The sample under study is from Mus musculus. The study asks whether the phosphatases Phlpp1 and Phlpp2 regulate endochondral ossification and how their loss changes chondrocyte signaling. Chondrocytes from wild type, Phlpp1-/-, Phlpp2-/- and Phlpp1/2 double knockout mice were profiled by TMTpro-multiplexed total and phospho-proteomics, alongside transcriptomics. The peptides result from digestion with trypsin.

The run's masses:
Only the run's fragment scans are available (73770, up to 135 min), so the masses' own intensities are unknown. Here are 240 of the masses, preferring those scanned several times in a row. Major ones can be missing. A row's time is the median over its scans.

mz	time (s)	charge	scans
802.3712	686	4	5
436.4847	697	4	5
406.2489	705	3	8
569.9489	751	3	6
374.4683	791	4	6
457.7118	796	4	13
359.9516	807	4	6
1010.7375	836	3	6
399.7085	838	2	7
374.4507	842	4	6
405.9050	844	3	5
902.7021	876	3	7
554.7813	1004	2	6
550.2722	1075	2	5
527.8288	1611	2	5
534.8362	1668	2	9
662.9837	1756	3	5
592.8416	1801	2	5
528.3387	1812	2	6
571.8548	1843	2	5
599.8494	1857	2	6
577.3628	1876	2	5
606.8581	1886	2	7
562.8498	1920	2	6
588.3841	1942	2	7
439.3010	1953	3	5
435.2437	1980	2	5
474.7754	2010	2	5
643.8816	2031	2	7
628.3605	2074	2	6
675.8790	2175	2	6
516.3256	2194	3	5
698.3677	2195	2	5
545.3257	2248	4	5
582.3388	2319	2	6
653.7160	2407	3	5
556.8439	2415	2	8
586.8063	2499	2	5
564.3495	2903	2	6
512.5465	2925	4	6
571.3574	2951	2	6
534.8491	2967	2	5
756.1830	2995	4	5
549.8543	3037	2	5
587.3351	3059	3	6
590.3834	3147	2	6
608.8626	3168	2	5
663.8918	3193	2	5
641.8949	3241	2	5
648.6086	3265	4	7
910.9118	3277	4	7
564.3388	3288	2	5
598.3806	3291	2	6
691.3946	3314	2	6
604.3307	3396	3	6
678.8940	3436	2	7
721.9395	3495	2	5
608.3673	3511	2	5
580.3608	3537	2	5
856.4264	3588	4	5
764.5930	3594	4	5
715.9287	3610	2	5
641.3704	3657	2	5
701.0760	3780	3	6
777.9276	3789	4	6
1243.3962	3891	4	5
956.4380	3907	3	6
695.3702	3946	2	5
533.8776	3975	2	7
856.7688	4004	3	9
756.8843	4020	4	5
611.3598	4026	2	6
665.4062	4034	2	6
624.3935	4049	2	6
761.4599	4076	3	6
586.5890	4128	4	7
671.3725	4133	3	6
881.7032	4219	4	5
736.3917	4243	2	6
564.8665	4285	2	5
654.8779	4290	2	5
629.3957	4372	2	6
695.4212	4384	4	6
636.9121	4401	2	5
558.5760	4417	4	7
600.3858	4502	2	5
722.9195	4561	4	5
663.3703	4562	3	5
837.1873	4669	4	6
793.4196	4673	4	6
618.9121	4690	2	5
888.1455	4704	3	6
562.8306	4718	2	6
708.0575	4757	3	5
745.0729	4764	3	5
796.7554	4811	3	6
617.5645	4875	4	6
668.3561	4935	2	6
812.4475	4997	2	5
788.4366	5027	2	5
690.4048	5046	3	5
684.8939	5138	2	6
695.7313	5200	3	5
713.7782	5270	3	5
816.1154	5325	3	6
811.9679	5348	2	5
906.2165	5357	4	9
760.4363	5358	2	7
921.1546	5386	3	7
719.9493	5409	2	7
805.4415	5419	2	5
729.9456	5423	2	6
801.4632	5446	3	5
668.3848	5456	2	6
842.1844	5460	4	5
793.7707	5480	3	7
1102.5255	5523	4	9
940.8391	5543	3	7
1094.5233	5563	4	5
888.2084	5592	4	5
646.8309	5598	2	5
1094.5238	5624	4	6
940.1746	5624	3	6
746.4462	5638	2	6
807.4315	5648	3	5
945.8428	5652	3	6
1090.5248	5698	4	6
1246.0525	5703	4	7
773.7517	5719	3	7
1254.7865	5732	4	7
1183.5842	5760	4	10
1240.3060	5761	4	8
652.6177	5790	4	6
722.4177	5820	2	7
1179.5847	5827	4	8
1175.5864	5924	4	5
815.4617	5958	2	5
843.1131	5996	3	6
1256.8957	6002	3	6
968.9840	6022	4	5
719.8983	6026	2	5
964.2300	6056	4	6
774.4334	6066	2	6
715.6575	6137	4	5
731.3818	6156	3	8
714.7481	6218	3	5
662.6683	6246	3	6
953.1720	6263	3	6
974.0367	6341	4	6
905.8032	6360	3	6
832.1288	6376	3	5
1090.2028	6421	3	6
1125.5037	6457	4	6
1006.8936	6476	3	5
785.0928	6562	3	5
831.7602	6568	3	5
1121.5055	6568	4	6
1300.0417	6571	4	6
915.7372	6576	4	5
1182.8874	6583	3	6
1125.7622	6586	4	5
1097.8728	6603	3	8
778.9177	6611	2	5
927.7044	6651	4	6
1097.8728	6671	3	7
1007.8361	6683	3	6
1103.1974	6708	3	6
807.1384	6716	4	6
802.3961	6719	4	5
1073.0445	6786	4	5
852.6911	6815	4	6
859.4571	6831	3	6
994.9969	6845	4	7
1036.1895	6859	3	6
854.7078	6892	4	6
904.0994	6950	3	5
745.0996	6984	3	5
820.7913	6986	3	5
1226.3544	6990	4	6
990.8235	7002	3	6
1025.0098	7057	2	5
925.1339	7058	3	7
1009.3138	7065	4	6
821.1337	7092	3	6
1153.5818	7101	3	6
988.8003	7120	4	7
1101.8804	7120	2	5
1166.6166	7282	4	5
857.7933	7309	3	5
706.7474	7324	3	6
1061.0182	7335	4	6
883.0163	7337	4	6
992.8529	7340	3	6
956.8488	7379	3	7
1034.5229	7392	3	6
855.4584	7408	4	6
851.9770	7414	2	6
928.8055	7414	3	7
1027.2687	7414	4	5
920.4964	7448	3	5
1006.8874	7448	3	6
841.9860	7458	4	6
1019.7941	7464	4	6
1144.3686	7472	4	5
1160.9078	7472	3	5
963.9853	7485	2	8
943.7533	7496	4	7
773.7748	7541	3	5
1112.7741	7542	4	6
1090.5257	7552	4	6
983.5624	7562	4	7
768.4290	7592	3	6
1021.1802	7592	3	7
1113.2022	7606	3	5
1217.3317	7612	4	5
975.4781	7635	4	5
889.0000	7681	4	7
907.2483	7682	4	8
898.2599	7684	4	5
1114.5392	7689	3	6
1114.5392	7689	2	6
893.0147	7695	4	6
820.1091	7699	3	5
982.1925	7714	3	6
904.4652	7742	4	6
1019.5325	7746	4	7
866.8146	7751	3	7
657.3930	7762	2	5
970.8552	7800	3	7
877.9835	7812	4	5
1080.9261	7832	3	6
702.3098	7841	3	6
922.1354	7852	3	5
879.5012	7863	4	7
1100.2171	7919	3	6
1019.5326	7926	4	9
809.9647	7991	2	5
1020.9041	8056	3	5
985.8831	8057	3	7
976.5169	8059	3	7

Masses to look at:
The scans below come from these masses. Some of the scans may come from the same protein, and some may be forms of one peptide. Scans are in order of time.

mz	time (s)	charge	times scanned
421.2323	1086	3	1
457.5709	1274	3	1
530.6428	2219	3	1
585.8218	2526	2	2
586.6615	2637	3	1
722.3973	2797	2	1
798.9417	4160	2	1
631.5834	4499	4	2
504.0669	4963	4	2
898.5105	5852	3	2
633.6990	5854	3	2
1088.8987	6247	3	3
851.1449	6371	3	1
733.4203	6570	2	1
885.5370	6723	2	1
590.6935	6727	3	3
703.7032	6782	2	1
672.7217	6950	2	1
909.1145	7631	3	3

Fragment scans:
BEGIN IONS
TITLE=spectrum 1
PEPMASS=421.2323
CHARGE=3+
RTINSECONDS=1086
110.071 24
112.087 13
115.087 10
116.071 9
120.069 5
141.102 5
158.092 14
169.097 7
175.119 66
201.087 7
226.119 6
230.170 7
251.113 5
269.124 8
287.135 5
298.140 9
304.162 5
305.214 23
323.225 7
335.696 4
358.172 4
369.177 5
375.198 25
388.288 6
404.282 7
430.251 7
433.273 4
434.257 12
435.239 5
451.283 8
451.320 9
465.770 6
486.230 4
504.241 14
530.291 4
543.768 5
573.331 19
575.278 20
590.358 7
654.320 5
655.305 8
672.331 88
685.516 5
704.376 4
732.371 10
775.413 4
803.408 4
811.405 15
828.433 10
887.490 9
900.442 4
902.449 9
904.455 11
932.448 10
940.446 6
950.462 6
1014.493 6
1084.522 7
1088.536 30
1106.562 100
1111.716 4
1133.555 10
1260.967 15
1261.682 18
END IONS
Candidates:
1) [+304.2071]-ERPAEAER [0.99]
Interpreted peaks: 112.09 (imm. R-NH3), 141.10 (internal PA-CO), 158.09 (y1-NH3+), 169.10 (internal PA), 175.12 (y1+), 201.09 (internal AE), 287.14 (y2-NH3+), 298.14 (internal PAE), 304.16 (y2+), 305.21 (whole tag), 335.70 (b3-NH3++), 358.17 (y3-NH3+), 369.18 (internal PAEA), 375.20 (y3+), 434.26 (b1+), 435.24 (b5-H2O++), 486.23 (y4-H2O+), 504.24 (y4+), 573.33 (b2-NH3+), 575.28 (y5+), 590.36 (b2+), 654.32 (y6-H2O+), 655.31 (y6-NH3+), 672.33 (y6+), 811.41 (y7-NH3+), 828.43 (y7+), 887.49 (b5+), 1261.68 (precursor+)

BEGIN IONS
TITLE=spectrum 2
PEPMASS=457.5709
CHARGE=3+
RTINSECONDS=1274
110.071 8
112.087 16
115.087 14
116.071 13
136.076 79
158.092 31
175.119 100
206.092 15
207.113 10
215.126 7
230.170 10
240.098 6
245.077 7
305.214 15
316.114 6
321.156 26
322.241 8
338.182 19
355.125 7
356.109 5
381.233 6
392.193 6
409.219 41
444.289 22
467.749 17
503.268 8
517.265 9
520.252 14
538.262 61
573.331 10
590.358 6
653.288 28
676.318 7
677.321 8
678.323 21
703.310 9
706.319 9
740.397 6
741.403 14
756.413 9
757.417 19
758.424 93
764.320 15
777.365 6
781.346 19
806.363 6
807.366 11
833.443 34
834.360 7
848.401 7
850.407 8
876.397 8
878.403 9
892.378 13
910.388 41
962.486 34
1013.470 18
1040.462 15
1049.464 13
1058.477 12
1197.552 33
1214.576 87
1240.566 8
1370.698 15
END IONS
Candidates:
1) [+304.2071]-REQDEAYR [0.99]
Interpreted peaks: 112.09 (imm. R-NH3), 136.08 (imm. Y), 158.09 (y1-NH3+), 175.12 (y1+), 245.08 (internal DE), 305.21 (whole tag), 316.11 (internal DEA), 321.16 (y2-NH3+), 338.18 (y2+), 392.19 (y3-NH3+), 409.22 (y3+), 517.27 (b6++), 520.25 (y4-H2O+), 538.26 (y4+), 573.33 (b2-NH3+), 590.36 (b2+), 653.29 (y5+), 764.32 (y6-NH3+), 781.35 (y6+), 833.44 (b4+), 892.38 (y7-H2O+), 910.39 (y7+), 962.49 (b5+), 1370.70 (precursor+)

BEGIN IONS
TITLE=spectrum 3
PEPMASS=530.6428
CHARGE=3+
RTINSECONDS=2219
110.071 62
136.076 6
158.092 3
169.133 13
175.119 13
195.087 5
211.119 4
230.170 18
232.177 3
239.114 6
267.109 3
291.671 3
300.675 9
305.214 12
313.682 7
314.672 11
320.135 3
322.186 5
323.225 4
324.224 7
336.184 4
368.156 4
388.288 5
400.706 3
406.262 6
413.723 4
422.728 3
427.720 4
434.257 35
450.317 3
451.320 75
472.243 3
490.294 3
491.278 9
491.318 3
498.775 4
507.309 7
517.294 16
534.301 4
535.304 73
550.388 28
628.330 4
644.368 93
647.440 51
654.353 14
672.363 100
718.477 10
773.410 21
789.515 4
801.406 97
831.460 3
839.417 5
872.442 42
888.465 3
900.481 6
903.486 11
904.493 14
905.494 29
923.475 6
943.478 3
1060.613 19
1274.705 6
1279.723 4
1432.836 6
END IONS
Candidates:
1) [+304.2071]-ETHEAAPVK[+304.2071] [0.99]
Interpreted peaks: 110.07 (imm. H), 211.12 (internal TH-CO), 239.11 (internal TH), 267.11 (internal HE), 305.21 (whole tag), 324.22 (y3++), 368.16 (internal THE), 406.26 (a1+), 427.72 (b5-H2O++), 434.26 (b1+), 451.32 (y1+), 472.24 (b6++), 507.31 (a2+), 517.29 (b2-H2O+), 535.30 (b2+), 550.39 (y2+), 644.37 (a3+), 647.44 (y3+), 654.35 (b3-H2O+), 672.36 (b3+), 718.48 (y4+), 773.41 (a4+), 789.52 (y5+), 801.41 (b4+), 872.44 (b5+), 943.48 (b6+)

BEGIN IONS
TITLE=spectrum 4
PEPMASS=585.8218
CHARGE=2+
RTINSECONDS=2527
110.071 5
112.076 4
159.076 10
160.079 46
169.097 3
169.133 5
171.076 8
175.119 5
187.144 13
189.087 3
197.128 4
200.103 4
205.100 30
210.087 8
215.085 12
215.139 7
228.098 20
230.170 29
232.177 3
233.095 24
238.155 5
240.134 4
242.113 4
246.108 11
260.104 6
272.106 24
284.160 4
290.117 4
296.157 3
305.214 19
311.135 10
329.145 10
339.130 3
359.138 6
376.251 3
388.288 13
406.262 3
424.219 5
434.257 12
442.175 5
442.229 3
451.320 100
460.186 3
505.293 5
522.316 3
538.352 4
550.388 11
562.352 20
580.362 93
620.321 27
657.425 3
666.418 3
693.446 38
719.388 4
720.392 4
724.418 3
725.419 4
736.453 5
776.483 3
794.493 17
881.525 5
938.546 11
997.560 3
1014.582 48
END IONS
Candidates:
1) MTGSTLEK[+304.2071] [0.99]
Interpreted peaks: 159.08 (internal TG), 171.08 (internal ST-H2O), 187.14 (internal TL-CO), 189.09 (internal ST), 197.13 (internal TL-H2O), 205.10 (a2+), 215.09 (b2-H2O+), 215.14 (internal TL), 228.10 (internal TGS-H2O), 233.10 (b2+), 246.11 (internal TGS), 272.11 (b3-H2O+), 290.12 (b3+), 305.21 (whole tag), 359.14 (b4-H2O+), 451.32 (y1+), 460.19 (b5-H2O+), 562.35 (y2-H2O+), 580.36 (y2+), 693.45 (y3+), 776.48 (y4-H2O+), 794.49 (y4+), 881.53 (y5+), 938.55 (y6+)

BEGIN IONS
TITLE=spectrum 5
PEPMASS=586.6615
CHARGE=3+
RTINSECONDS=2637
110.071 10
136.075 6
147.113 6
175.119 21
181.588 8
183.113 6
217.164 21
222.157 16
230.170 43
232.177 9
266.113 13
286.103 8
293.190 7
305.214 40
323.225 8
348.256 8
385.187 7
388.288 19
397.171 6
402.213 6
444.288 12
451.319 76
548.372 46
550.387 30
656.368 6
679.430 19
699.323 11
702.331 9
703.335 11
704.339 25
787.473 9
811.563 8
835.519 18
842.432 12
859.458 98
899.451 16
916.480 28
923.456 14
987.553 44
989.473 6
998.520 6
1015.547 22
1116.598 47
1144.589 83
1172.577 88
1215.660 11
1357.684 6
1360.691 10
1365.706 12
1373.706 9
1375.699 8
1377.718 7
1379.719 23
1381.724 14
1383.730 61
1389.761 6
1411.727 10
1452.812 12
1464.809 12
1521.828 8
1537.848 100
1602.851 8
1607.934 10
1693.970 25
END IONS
Candidates:
1) [+304.2071]-RM[+15.9949]EADGVEVK[+304.2071] [0.90]
Interpreted peaks: 305.21 (whole tag), 451.32 (y1+), 550.39 (y2+), 679.43 (y3+), 835.52 (y5+), 859.46 (b5-CH4SO+), 916.48 (b6-CH4SO+), 923.46 (b5+), 1015.55 (b7-CH4SO+), 1144.59 (b8-CH4SO+)

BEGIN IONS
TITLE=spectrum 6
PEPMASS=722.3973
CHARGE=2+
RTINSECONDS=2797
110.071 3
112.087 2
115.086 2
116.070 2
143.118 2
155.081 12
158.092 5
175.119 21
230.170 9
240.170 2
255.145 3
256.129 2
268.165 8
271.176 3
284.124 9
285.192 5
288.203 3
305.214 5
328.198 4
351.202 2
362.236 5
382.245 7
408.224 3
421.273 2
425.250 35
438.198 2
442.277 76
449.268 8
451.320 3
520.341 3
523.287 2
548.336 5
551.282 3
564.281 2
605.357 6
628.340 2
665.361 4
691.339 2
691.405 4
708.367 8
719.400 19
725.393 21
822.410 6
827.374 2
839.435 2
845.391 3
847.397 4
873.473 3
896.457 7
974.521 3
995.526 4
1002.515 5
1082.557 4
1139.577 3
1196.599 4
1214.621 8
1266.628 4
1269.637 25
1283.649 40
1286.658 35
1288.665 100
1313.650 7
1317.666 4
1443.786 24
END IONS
Candidates:
1) [+304.2071]-GSVGNPGEPGLR [0.99]
Interpreted peaks: 112.09 (imm. R-NH3), 155.08 (internal PG), 158.09 (y1-NH3+), 175.12 (y1+), 268.17 (internal PGL), 271.18 (y2-NH3+), 284.12 (internal PGE), 288.20 (y2+), 305.21 (whole tag), 328.20 (y3-NH3+), 362.24 (b1+), 421.27 (a2+), 425.25 (y4-NH3+), 438.20 (internal PGEPG), 442.28 (y4+), 449.27 (b2+), 520.34 (a3+), 548.34 (b3+), 551.28 (internal PGEPGL), 605.36 (b4+), 628.34 (y6+), 691.41 (a5+), 708.37 (y7-NH3+), 719.40 (b5+), 725.39 (y7+), 822.41 (y8-NH3+), 839.44 (y8+), 873.47 (b7+), 896.46 (y9+), 974.52 (a8+), 995.53 (y10+), 1002.52 (b8+), 1082.56 (y11+), 1443.79 (precursor+)

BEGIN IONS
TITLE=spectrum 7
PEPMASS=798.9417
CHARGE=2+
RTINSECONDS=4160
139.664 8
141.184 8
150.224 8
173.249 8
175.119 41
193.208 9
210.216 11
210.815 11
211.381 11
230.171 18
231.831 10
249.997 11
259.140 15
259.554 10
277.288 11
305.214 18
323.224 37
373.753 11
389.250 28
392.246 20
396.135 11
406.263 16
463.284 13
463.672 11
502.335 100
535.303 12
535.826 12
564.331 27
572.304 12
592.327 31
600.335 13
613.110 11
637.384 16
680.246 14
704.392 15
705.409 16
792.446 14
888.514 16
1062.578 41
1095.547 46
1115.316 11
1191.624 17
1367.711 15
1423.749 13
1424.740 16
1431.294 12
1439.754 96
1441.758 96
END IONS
Candidates:
1) [+304.2071]-TEGISTSDIITR [0.99]
Interpreted peaks: 175.12 (y1+), 259.14 (y2-NH3+), 305.21 (whole tag), 389.25 (y3+), 406.26 (b1+), 502.34 (y4+), 535.30 (b2+), 564.33 (a3+), 592.33 (b3+), 600.34 (y5-NH3+), 704.39 (y6+), 705.41 (b4+), 792.45 (b5+), 1062.58 (y10+), 1095.55 (b8+), 1191.62 (y11+)

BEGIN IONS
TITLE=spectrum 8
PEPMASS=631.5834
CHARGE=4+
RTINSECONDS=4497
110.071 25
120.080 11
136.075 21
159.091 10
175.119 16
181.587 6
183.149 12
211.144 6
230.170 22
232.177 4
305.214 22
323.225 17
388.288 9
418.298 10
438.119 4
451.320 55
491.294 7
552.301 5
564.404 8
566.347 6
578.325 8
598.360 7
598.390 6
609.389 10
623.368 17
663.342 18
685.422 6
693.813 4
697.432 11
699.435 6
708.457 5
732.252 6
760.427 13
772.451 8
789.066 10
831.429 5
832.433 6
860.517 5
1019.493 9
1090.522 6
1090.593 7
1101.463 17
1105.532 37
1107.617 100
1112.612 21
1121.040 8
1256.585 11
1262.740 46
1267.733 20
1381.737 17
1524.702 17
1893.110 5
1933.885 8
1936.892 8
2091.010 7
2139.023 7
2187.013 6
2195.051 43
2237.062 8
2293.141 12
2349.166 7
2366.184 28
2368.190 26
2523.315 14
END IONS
Candidates:
1) [+304.2071]-WSYEDRDERPLSSFK[+304.2071] [0.99]
Interpreted peaks: 120.08 (imm. F), 136.08 (imm. Y), 159.09 (imm. W), 305.21 (whole tag), 451.32 (y1+), 491.29 (b1+), 578.33 (b2+), 598.39 (y2+), 685.42 (y3+), 772.45 (y4+), 1256.59 (b7+), 1267.73 (y8+), 1524.70 (b9-NH3+), 2523.32 (precursor+)
Probable second peptide in the scan: [+304.2071]-DGWPAMGIHGDK[+304.2071] (3+), giving 566.35 (y2+), 623.37 (y3+), 663.34 (b3+), 760.43 (y4+), 831.43 (b5+), 1019.49 (b7+)

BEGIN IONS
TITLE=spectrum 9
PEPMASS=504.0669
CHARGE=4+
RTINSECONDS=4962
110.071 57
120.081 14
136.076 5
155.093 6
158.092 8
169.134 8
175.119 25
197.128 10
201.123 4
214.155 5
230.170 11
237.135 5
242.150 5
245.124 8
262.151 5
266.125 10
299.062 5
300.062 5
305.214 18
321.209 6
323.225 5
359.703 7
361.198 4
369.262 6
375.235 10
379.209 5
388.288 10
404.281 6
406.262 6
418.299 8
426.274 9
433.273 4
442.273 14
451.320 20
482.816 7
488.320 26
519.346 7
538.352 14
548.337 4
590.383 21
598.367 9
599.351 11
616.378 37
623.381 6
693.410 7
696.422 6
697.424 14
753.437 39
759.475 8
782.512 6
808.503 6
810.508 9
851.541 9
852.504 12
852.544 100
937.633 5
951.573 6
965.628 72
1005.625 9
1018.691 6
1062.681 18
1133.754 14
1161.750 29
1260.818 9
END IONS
Candidates:
1) [+304.2071]-K[+304.2071]DIPVVHQLLSR [0.99]
Interpreted peaks: 110.07 (imm. H), 158.09 (y1-NH3+), 169.13 (internal PV-CO), 175.12 (y1+), 197.13 (internal PV), 201.12 (internal LS), 214.16 (internal QL-CO), 237.14 (internal VH), 242.15 (internal QL), 245.12 (y2-NH3+), 262.15 (y2+), 266.13 (internal HQ), 305.21 (whole tag), 369.26 (b1++), 375.24 (y3+), 379.21 (internal HQL), 488.32 (y4+), 598.37 (y5-H2O+), 599.35 (y5-NH3+), 616.38 (y5+), 753.44 (y6+), 852.50 (y7+), 852.54 (b2+), 937.63 (a3+), 951.57 (y8+), 965.63 (b3+), 1062.68 (b4+), 1133.75 (a5+), 1161.75 (b5+), 1260.82 (b6+)

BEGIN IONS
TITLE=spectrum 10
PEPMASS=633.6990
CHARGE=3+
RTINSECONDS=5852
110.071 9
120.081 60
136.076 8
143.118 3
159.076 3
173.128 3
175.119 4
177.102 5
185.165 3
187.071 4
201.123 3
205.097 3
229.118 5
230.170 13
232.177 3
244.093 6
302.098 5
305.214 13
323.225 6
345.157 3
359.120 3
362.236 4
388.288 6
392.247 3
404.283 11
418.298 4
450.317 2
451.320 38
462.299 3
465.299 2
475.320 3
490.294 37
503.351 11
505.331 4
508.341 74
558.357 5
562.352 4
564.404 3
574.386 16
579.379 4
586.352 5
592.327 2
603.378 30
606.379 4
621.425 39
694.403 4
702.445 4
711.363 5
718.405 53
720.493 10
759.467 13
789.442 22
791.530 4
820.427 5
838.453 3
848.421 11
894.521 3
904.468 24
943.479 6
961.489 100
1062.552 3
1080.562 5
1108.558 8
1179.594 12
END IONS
Candidates:
1) [+304.2071]-GQIDADGFAVLGK[+304.2071] [0.99]
Interpreted peaks: 120.08 (imm. F), 159.08 (internal DA-CO), 177.10 (internal GF-CO), 187.07 (internal DA), 201.12 (internal ID-CO), 205.10 (internal GF), 229.12 (internal ID), 244.09 (internal ADG), 302.10 (internal DAD), 305.21 (whole tag), 359.12 (internal DADG), 362.24 (b1+), 451.32 (y1+), 462.30 (a2+), 490.29 (b2+), 508.34 (y2+), 586.35 (b3-NH3+), 603.38 (b3+), 621.43 (y3+), 718.41 (b4+), 720.49 (y4+), 789.44 (b5+), 791.53 (y5+), 904.47 (b6+), 943.48 (b7-H2O+), 961.49 (b7+), 1080.56 (a8+), 1108.56 (b8+), 1179.59 (b9+)

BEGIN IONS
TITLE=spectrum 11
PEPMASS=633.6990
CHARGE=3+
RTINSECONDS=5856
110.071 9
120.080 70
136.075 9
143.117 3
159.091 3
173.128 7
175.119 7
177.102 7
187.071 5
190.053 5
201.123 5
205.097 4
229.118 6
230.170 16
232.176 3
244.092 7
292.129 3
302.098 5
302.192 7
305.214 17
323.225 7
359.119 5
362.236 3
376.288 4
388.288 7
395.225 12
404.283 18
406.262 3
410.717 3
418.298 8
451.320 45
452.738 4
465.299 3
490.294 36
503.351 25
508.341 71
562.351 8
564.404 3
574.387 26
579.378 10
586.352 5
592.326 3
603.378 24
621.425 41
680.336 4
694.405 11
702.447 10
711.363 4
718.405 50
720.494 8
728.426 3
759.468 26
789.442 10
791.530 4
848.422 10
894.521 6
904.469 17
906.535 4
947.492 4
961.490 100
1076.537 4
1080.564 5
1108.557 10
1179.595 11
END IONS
Same precursor as scan 10 and at about the same time. Recurring here: scan 10's b7+, b8+, b9+, y1+, y2+, y3+, y4+ and y5+.
Candidates:
1) [+304.2071]-GQIDADGFAVLGK[+304.2071] [0.99]
Interpreted peaks: 120.08 (imm. F), 177.10 (internal GF-CO), 187.07 (internal DA), 201.12 (internal ID-CO), 205.10 (internal GF), 229.12 (internal ID), 244.09 (internal ADG), 302.10 (internal DAD), 305.21 (whole tag), 359.12 (internal DADG), 362.24 (b1+), 451.32 (y1+), 490.29 (b2+), 508.34 (y2+), 586.35 (b3-NH3+), 603.38 (b3+), 621.43 (y3+), 718.41 (b4+), 720.49 (y4+), 789.44 (b5+), 791.53 (y5+), 904.47 (b6+), 961.49 (b7+), 1080.56 (a8+), 1108.56 (b8+), 1179.60 (b9+)

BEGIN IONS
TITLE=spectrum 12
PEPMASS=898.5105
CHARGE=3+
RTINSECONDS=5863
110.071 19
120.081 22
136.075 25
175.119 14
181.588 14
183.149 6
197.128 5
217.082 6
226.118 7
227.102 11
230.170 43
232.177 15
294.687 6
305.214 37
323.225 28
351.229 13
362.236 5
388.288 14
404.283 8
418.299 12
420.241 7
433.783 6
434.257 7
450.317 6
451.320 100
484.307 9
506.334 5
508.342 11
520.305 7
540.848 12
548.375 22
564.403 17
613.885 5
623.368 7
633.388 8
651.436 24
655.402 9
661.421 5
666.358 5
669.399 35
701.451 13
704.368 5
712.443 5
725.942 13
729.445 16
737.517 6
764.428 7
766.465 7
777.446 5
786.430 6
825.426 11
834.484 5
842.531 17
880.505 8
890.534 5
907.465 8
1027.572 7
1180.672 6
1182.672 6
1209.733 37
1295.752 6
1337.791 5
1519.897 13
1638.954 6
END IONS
Candidates:
1) [+304.2071]-K[+304.2071]ETLEQLSEFNDSLK[+304.2071] [0.99]
Interpreted peaks: 120.08 (imm. F), 305.21 (whole tag), 433.78 (b2++), 451.32 (y1+), 484.31 (b3++), 540.85 (b4++), 564.40 (y2+), 651.44 (y3+), 669.40 (b6++), 725.94 (b7++), 737.52 (b1+), 766.47 (y4+), 880.51 (y5+), 1027.57 (y6+), 1209.73 (b5+), 1337.79 (b6+), 1519.90 (b8-H2O+)

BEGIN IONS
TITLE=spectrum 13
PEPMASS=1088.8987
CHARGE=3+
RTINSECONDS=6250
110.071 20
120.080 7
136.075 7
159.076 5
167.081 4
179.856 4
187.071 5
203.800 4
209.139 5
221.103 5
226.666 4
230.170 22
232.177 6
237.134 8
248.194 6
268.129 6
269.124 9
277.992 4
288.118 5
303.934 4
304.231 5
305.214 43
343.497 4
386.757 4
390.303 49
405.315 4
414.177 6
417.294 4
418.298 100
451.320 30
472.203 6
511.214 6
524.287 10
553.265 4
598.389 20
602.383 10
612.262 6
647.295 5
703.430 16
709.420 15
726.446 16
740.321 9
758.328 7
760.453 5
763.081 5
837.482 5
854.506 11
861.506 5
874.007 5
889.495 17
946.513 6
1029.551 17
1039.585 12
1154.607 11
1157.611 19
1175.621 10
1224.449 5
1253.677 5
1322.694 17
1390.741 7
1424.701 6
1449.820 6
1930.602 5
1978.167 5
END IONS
Candidates:
1) [+304.2071]-LPSTGEGTQFYLFEHVDNAQQFK[+304.2071] [0.99]
Interpreted peaks: 110.07 (imm. H), 120.08 (imm. F), 136.08 (imm. Y), 159.08 (internal TG), 187.07 (internal GE), 209.14 (internal HV-CO), 237.13 (internal HV), 288.12 (internal TGE), 305.21 (whole tag), 390.30 (a1+), 414.18 (internal FEH), 418.30 (b1+), 451.32 (y1+), 472.20 (internal PSTGE), 553.27 (internal YLFE), 598.39 (y2+), 602.38 (b3+), 703.43 (b4+), 709.42 (y3-NH3+), 726.45 (y3+), 760.45 (b5+), 837.48 (y4-NH3+), 854.51 (y4+), 889.50 (b6+), 946.51 (b7+), 1029.55 (b8-H2O+), 1039.59 (y6+), 1154.61 (y7+), 1157.61 (b9-H2O+), 1175.62 (b9+), 1253.68 (y8+), 1322.69 (b10+), 1390.74 (y9+)

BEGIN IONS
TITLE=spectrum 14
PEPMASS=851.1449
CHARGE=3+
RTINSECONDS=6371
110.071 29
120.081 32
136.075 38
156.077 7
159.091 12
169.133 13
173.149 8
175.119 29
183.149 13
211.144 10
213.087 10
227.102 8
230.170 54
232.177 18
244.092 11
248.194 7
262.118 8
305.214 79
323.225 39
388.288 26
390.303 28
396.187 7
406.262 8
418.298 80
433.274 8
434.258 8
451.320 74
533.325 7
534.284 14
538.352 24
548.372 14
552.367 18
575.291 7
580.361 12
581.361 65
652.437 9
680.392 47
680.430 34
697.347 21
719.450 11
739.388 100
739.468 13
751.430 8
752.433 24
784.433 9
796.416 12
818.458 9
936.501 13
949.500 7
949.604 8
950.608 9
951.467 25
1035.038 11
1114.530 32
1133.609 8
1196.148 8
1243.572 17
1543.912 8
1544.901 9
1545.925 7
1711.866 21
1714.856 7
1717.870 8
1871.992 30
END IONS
Candidates:
1) [+304.2071]-LYVPVK[+304.2071]EYPDFNFVGR [0.99]
Interpreted peaks: 120.08 (imm. F), 136.08 (imm. Y), 175.12 (y1+), 213.09 (internal PD), 262.12 (internal FN), 305.21 (whole tag), 390.30 (a1+), 418.30 (b1+), 575.29 (y5-NH3+), 581.36 (b2+), 652.44 (a3+), 680.43 (b3+), 719.45 (b7++), 739.39 (y6+), 936.50 (y13++), 951.47 (y8+), 1114.53 (y9+), 1243.57 (y10+), 1871.99 (y13+)

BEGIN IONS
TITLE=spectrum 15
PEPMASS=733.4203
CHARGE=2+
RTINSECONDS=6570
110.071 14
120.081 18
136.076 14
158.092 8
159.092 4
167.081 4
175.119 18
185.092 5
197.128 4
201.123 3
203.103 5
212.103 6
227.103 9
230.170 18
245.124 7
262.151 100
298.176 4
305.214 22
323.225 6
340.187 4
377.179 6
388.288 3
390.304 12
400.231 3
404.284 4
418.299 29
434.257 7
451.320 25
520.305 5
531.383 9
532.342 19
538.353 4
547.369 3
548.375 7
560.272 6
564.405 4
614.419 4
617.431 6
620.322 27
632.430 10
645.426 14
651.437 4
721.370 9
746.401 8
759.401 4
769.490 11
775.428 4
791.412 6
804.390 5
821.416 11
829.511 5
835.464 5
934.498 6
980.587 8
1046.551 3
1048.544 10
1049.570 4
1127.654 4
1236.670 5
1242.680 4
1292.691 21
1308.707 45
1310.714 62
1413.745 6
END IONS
Candidates:
1) [+304.2071]-LNLPSLFDSR [0.99]
Interpreted peaks: 120.08 (imm. F), 158.09 (y1-NH3+), 175.12 (y1+), 245.12 (y2-NH3+), 262.15 (y2+), 298.18 (internal LPS), 305.21 (whole tag), 377.18 (y3+), 390.30 (a1+), 418.30 (b1+), 532.34 (b2+), 560.27 (internal PSLFD), 617.43 (a3+), 645.43 (b3+), 804.39 (y7-NH3+), 821.42 (y7+), 829.51 (b5+), 934.50 (y8+), 1048.54 (y9+)

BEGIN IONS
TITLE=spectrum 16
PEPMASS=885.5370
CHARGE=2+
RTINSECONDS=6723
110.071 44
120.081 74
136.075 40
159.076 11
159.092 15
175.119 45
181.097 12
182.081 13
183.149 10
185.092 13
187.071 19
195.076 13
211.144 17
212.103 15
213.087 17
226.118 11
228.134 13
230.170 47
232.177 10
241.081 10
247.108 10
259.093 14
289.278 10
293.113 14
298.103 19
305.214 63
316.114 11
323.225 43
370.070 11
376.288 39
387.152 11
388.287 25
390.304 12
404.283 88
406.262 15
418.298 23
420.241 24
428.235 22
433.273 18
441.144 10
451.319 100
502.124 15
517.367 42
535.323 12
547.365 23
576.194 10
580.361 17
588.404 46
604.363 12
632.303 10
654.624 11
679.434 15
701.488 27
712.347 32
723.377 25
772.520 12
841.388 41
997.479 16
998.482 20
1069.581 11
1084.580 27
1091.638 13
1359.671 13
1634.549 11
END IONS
Candidates:
1) [+304.2071]-VLALAGFDVEK[+304.2071] [0.99]
Interpreted peaks: 120.08 (imm. F), 305.21 (whole tag), 376.29 (a1+), 404.28 (b1+), 451.32 (y1+), 517.37 (b2+), 580.36 (y2+), 588.40 (b3+), 679.43 (y3+), 701.49 (b4+), 772.52 (b5+), 1069.58 (y7+), 1091.64 (b8+)

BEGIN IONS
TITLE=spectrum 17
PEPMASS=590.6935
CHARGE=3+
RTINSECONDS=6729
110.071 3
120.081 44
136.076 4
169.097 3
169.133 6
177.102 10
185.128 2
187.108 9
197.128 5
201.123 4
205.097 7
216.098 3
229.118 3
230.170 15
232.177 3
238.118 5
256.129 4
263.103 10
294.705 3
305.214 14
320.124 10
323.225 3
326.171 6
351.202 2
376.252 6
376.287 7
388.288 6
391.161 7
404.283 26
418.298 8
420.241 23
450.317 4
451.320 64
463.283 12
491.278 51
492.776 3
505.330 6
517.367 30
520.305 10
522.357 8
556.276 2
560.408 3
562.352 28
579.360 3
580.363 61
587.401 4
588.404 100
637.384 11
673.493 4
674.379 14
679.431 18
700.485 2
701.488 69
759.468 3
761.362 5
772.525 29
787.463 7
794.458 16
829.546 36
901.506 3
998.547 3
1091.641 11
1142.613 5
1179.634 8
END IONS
Same neutral mass as scan 16, at another charge and at about the same time. Shared peaks include scan 16's b2+, b3+, b4+, b5+, b8+, y1+, y2+ and y3+.
Candidates:
1) [+304.2071]-VLALAGFDVEK[+304.2071] [0.99]
Interpreted peaks: 120.08 (imm. F), 177.10 (internal GF-CO), 185.13 (internal LA), 201.12 (internal VE-CO), 205.10 (internal GF), 229.12 (internal VE), 263.10 (internal FD), 305.21 (whole tag), 320.12 (internal GFD), 376.29 (a1+), 391.16 (internal AGFD), 404.28 (b1+), 451.32 (y1+), 517.37 (b2+), 560.41 (a3+), 562.35 (y2-H2O+), 580.36 (y2+), 588.40 (b3+), 673.49 (a4+), 679.43 (y3+), 701.49 (b4+), 772.53 (b5+), 794.46 (y4+), 829.55 (b6+), 998.55 (y6+), 1091.64 (b8+)

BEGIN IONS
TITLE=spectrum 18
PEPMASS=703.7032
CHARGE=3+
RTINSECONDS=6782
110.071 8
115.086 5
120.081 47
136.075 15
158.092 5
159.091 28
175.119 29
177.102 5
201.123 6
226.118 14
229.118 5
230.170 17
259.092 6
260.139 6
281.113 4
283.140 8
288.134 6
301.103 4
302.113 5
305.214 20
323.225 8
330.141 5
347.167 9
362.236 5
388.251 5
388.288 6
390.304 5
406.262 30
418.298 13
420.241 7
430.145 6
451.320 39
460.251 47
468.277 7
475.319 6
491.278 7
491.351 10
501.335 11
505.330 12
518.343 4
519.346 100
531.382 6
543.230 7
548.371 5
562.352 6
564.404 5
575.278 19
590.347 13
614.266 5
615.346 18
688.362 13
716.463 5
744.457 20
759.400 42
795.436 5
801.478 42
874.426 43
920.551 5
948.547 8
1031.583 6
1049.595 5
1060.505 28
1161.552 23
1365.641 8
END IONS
Candidates:
1) [+304.2071]-TLPQGFTWDALDLGDR [0.99]
Interpreted peaks: 120.08 (imm. F), 158.09 (y1-NH3+), 159.09 (imm. W), 175.12 (y1+), 201.12 (internal LD-CO), 226.12 (internal PQ), 229.12 (internal LD), 260.14 (internal TW-CO), 283.14 (internal PQG), 288.13 (internal TW), 302.11 (internal WD), 305.21 (whole tag), 330.14 (y3-NH3+), 347.17 (y3+), 406.26 (b1+), 460.25 (y4+), 491.35 (a2+), 501.34 (b2-H2O+), 519.35 (b2+), 575.28 (y5+), 688.36 (y6+), 716.46 (a4+), 744.46 (b4+), 759.40 (y7+), 801.48 (b5+), 874.43 (y8+), 920.55 (a6+), 948.55 (b6+), 1031.58 (b7-H2O+), 1049.60 (b7+), 1060.51 (y9+), 1161.55 (y10+), 1365.64 (y12+)

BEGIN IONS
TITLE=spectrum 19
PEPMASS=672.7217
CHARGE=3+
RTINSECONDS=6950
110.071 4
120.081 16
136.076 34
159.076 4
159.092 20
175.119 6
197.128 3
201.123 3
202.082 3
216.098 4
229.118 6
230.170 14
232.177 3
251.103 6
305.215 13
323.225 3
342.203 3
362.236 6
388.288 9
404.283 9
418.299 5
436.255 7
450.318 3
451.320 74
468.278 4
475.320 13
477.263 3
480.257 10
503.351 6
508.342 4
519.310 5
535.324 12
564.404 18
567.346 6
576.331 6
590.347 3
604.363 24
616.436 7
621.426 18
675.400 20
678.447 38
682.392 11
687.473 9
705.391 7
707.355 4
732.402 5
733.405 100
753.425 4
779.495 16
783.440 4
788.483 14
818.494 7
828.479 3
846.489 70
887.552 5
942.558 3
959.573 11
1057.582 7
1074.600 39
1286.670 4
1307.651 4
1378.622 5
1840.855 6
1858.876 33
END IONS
Candidates:
1) [+304.2071]-GLEELIDYTGGLK[+304.2071] [0.99]
Interpreted peaks: 136.08 (imm. Y), 159.08 (internal TG), 201.12 (internal ID-CO), 216.10 (internal TGG), 229.12 (internal ID), 305.22 (whole tag), 342.20 (internal LID), 362.24 (b1+), 451.32 (y1+), 475.32 (b2+), 564.40 (y2+), 604.36 (b3+), 621.43 (y3+), 678.45 (y4+), 733.41 (b4+), 779.50 (y5+), 818.49 (a5+), 828.48 (b5-H2O+), 846.49 (b5+), 942.56 (y6+), 959.57 (b6+), 1057.58 (y7+), 1074.60 (b7+)

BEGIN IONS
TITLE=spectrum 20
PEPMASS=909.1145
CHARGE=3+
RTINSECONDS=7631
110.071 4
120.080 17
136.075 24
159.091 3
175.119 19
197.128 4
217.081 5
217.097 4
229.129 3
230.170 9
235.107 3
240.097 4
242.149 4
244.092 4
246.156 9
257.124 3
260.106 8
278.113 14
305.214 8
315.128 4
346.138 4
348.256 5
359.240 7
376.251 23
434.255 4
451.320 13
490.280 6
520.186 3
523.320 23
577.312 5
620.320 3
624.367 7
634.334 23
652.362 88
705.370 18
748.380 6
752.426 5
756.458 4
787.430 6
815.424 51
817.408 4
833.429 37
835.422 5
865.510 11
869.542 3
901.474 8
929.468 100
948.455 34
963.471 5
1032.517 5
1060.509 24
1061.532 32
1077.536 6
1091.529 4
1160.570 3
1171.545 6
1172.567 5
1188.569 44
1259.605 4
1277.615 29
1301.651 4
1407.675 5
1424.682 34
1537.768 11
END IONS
Candidates:
1) [+304.2071]-AFEYNMQIFSELDQAGSMLAR [0.99]
Interpreted peaks: 120.08 (imm. F), 136.08 (imm. Y), 175.12 (y1+), 217.08 (internal SE), 217.10 (internal FS-H2O), 229.13 (y2-NH3+), 235.11 (internal FS), 242.15 (internal QI), 244.09 (internal DQ), 246.16 (y2+), 257.12 (internal QAG), 260.11 (internal MQ), 278.11 (internal YN), 305.21 (whole tag), 315.13 (internal DQA), 348.26 (a1+), 359.24 (y3+), 376.25 (b1+), 490.28 (y4+), 523.32 (b2+), 577.31 (y5+), 624.37 (a3+), 634.33 (y6+), 652.36 (b3+), 705.37 (y7+), 787.43 (a4+), 815.42 (b4+), 833.43 (y8+), 901.47 (a5+), 929.47 (b5+), 948.46 (y9+), 1032.52 (a6+), 1060.51 (b6+), 1061.53 (y10+), 1160.57 (a7+), 1171.55 (b7-NH3+), 1172.57 (y11-H2O+), 1188.57 (b7+), 1259.61 (y12-H2O+), 1277.62 (y12+), 1301.65 (b8+), 1424.68 (y13+), 1537.77 (y14+)
Probable second peptide in the scan: [+304.2071]-AATFGLILDDVSLTHLTFGK[+304.2071] (3+), giving 451.32 (y1+), 752.43 (b5+), 756.46 (y4+), 865.51 (b6+), 869.54 (y5+)

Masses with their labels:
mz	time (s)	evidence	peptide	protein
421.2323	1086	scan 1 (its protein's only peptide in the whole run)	[+304.2071]-ERPAEAER	Vav2 (rests on one peptide)
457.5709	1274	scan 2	[+304.2071]-REQDEAYR	Faf1
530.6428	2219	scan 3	[+304.2071]-ETHEAAPVK[+304.2071]	Hk2
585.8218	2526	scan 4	MTGSTLEK[+304.2071]	Col9a1
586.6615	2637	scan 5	[+304.2071]-RM[+15.9949]EADGVEVK[+304.2071]	Ik
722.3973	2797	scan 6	[+304.2071]-GSVGNPGEPGLR	Col9a1
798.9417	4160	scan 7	[+304.2071]-TEGISTSDIITR	Pcyt1a (or a close relative)
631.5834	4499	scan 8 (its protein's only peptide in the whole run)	[+304.2071]-WSYEDRDERPLSSFK[+304.2071]	Mms19 (rests on one peptide)
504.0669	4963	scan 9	[+304.2071]-K[+304.2071]DIPVVHQLLSR	Nmt1
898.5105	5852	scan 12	[+304.2071]-K[+304.2071]ETLEQLSEFNDSLK[+304.2071]	Lzic
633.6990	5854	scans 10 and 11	[+304.2071]-GQIDADGFAVLGK[+304.2071]	Col9a1
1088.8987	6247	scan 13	[+304.2071]-LPSTGEGTQFYLFEHVDNAQQFK[+304.2071]	Hmox2
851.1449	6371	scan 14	[+304.2071]-LYVPVK[+304.2071]EYPDFNFVGR	Qki
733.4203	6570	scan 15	[+304.2071]-LNLPSLFDSR	Col9a1
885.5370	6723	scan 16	[+304.2071]-VLALAGFDVEK[+304.2071]	Lzic
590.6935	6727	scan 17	[+304.2071]-VLALAGFDVEK[+304.2071]	Lzic
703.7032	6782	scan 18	[+304.2071]-TLPQGFTWDALDLGDR	Nmt1
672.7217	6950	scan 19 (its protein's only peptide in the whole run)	[+304.2071]-GLEELIDYTGGLK[+304.2071]	Rmnd5a (rests on one peptide)
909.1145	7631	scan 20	[+304.2071]-AFEYNMQIFSELDQAGSMLAR	Hmox2

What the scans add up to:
- Scans 4, 6, 10, 11 and 15: 4 peptides of Collagen alpha-1(IX) chain (Col9a1, Q05722). These scans cover residues 119-126, 170-179, 210-222 and 703-714 of its 921 residues.
- Scans 9 and 18: 2 peptides of Glycylpeptide N-tetradecanoyltransferase 1 (Nmt1, O70310). These scans cover residues 151-166 and 344-355 of its 496 residues.
- Scans 12, 16 and 17: 2 peptides of Protein LZIC (Lzic, Q8K3C3). These scans cover residues 47-61 and 177-187 of its 190 residues.
- Scans 13 and 20: 2 peptides of Heme oxygenase 2 (Hmox2, O70252). These scans cover residues 176-198 and 225-245 of its 315 residues.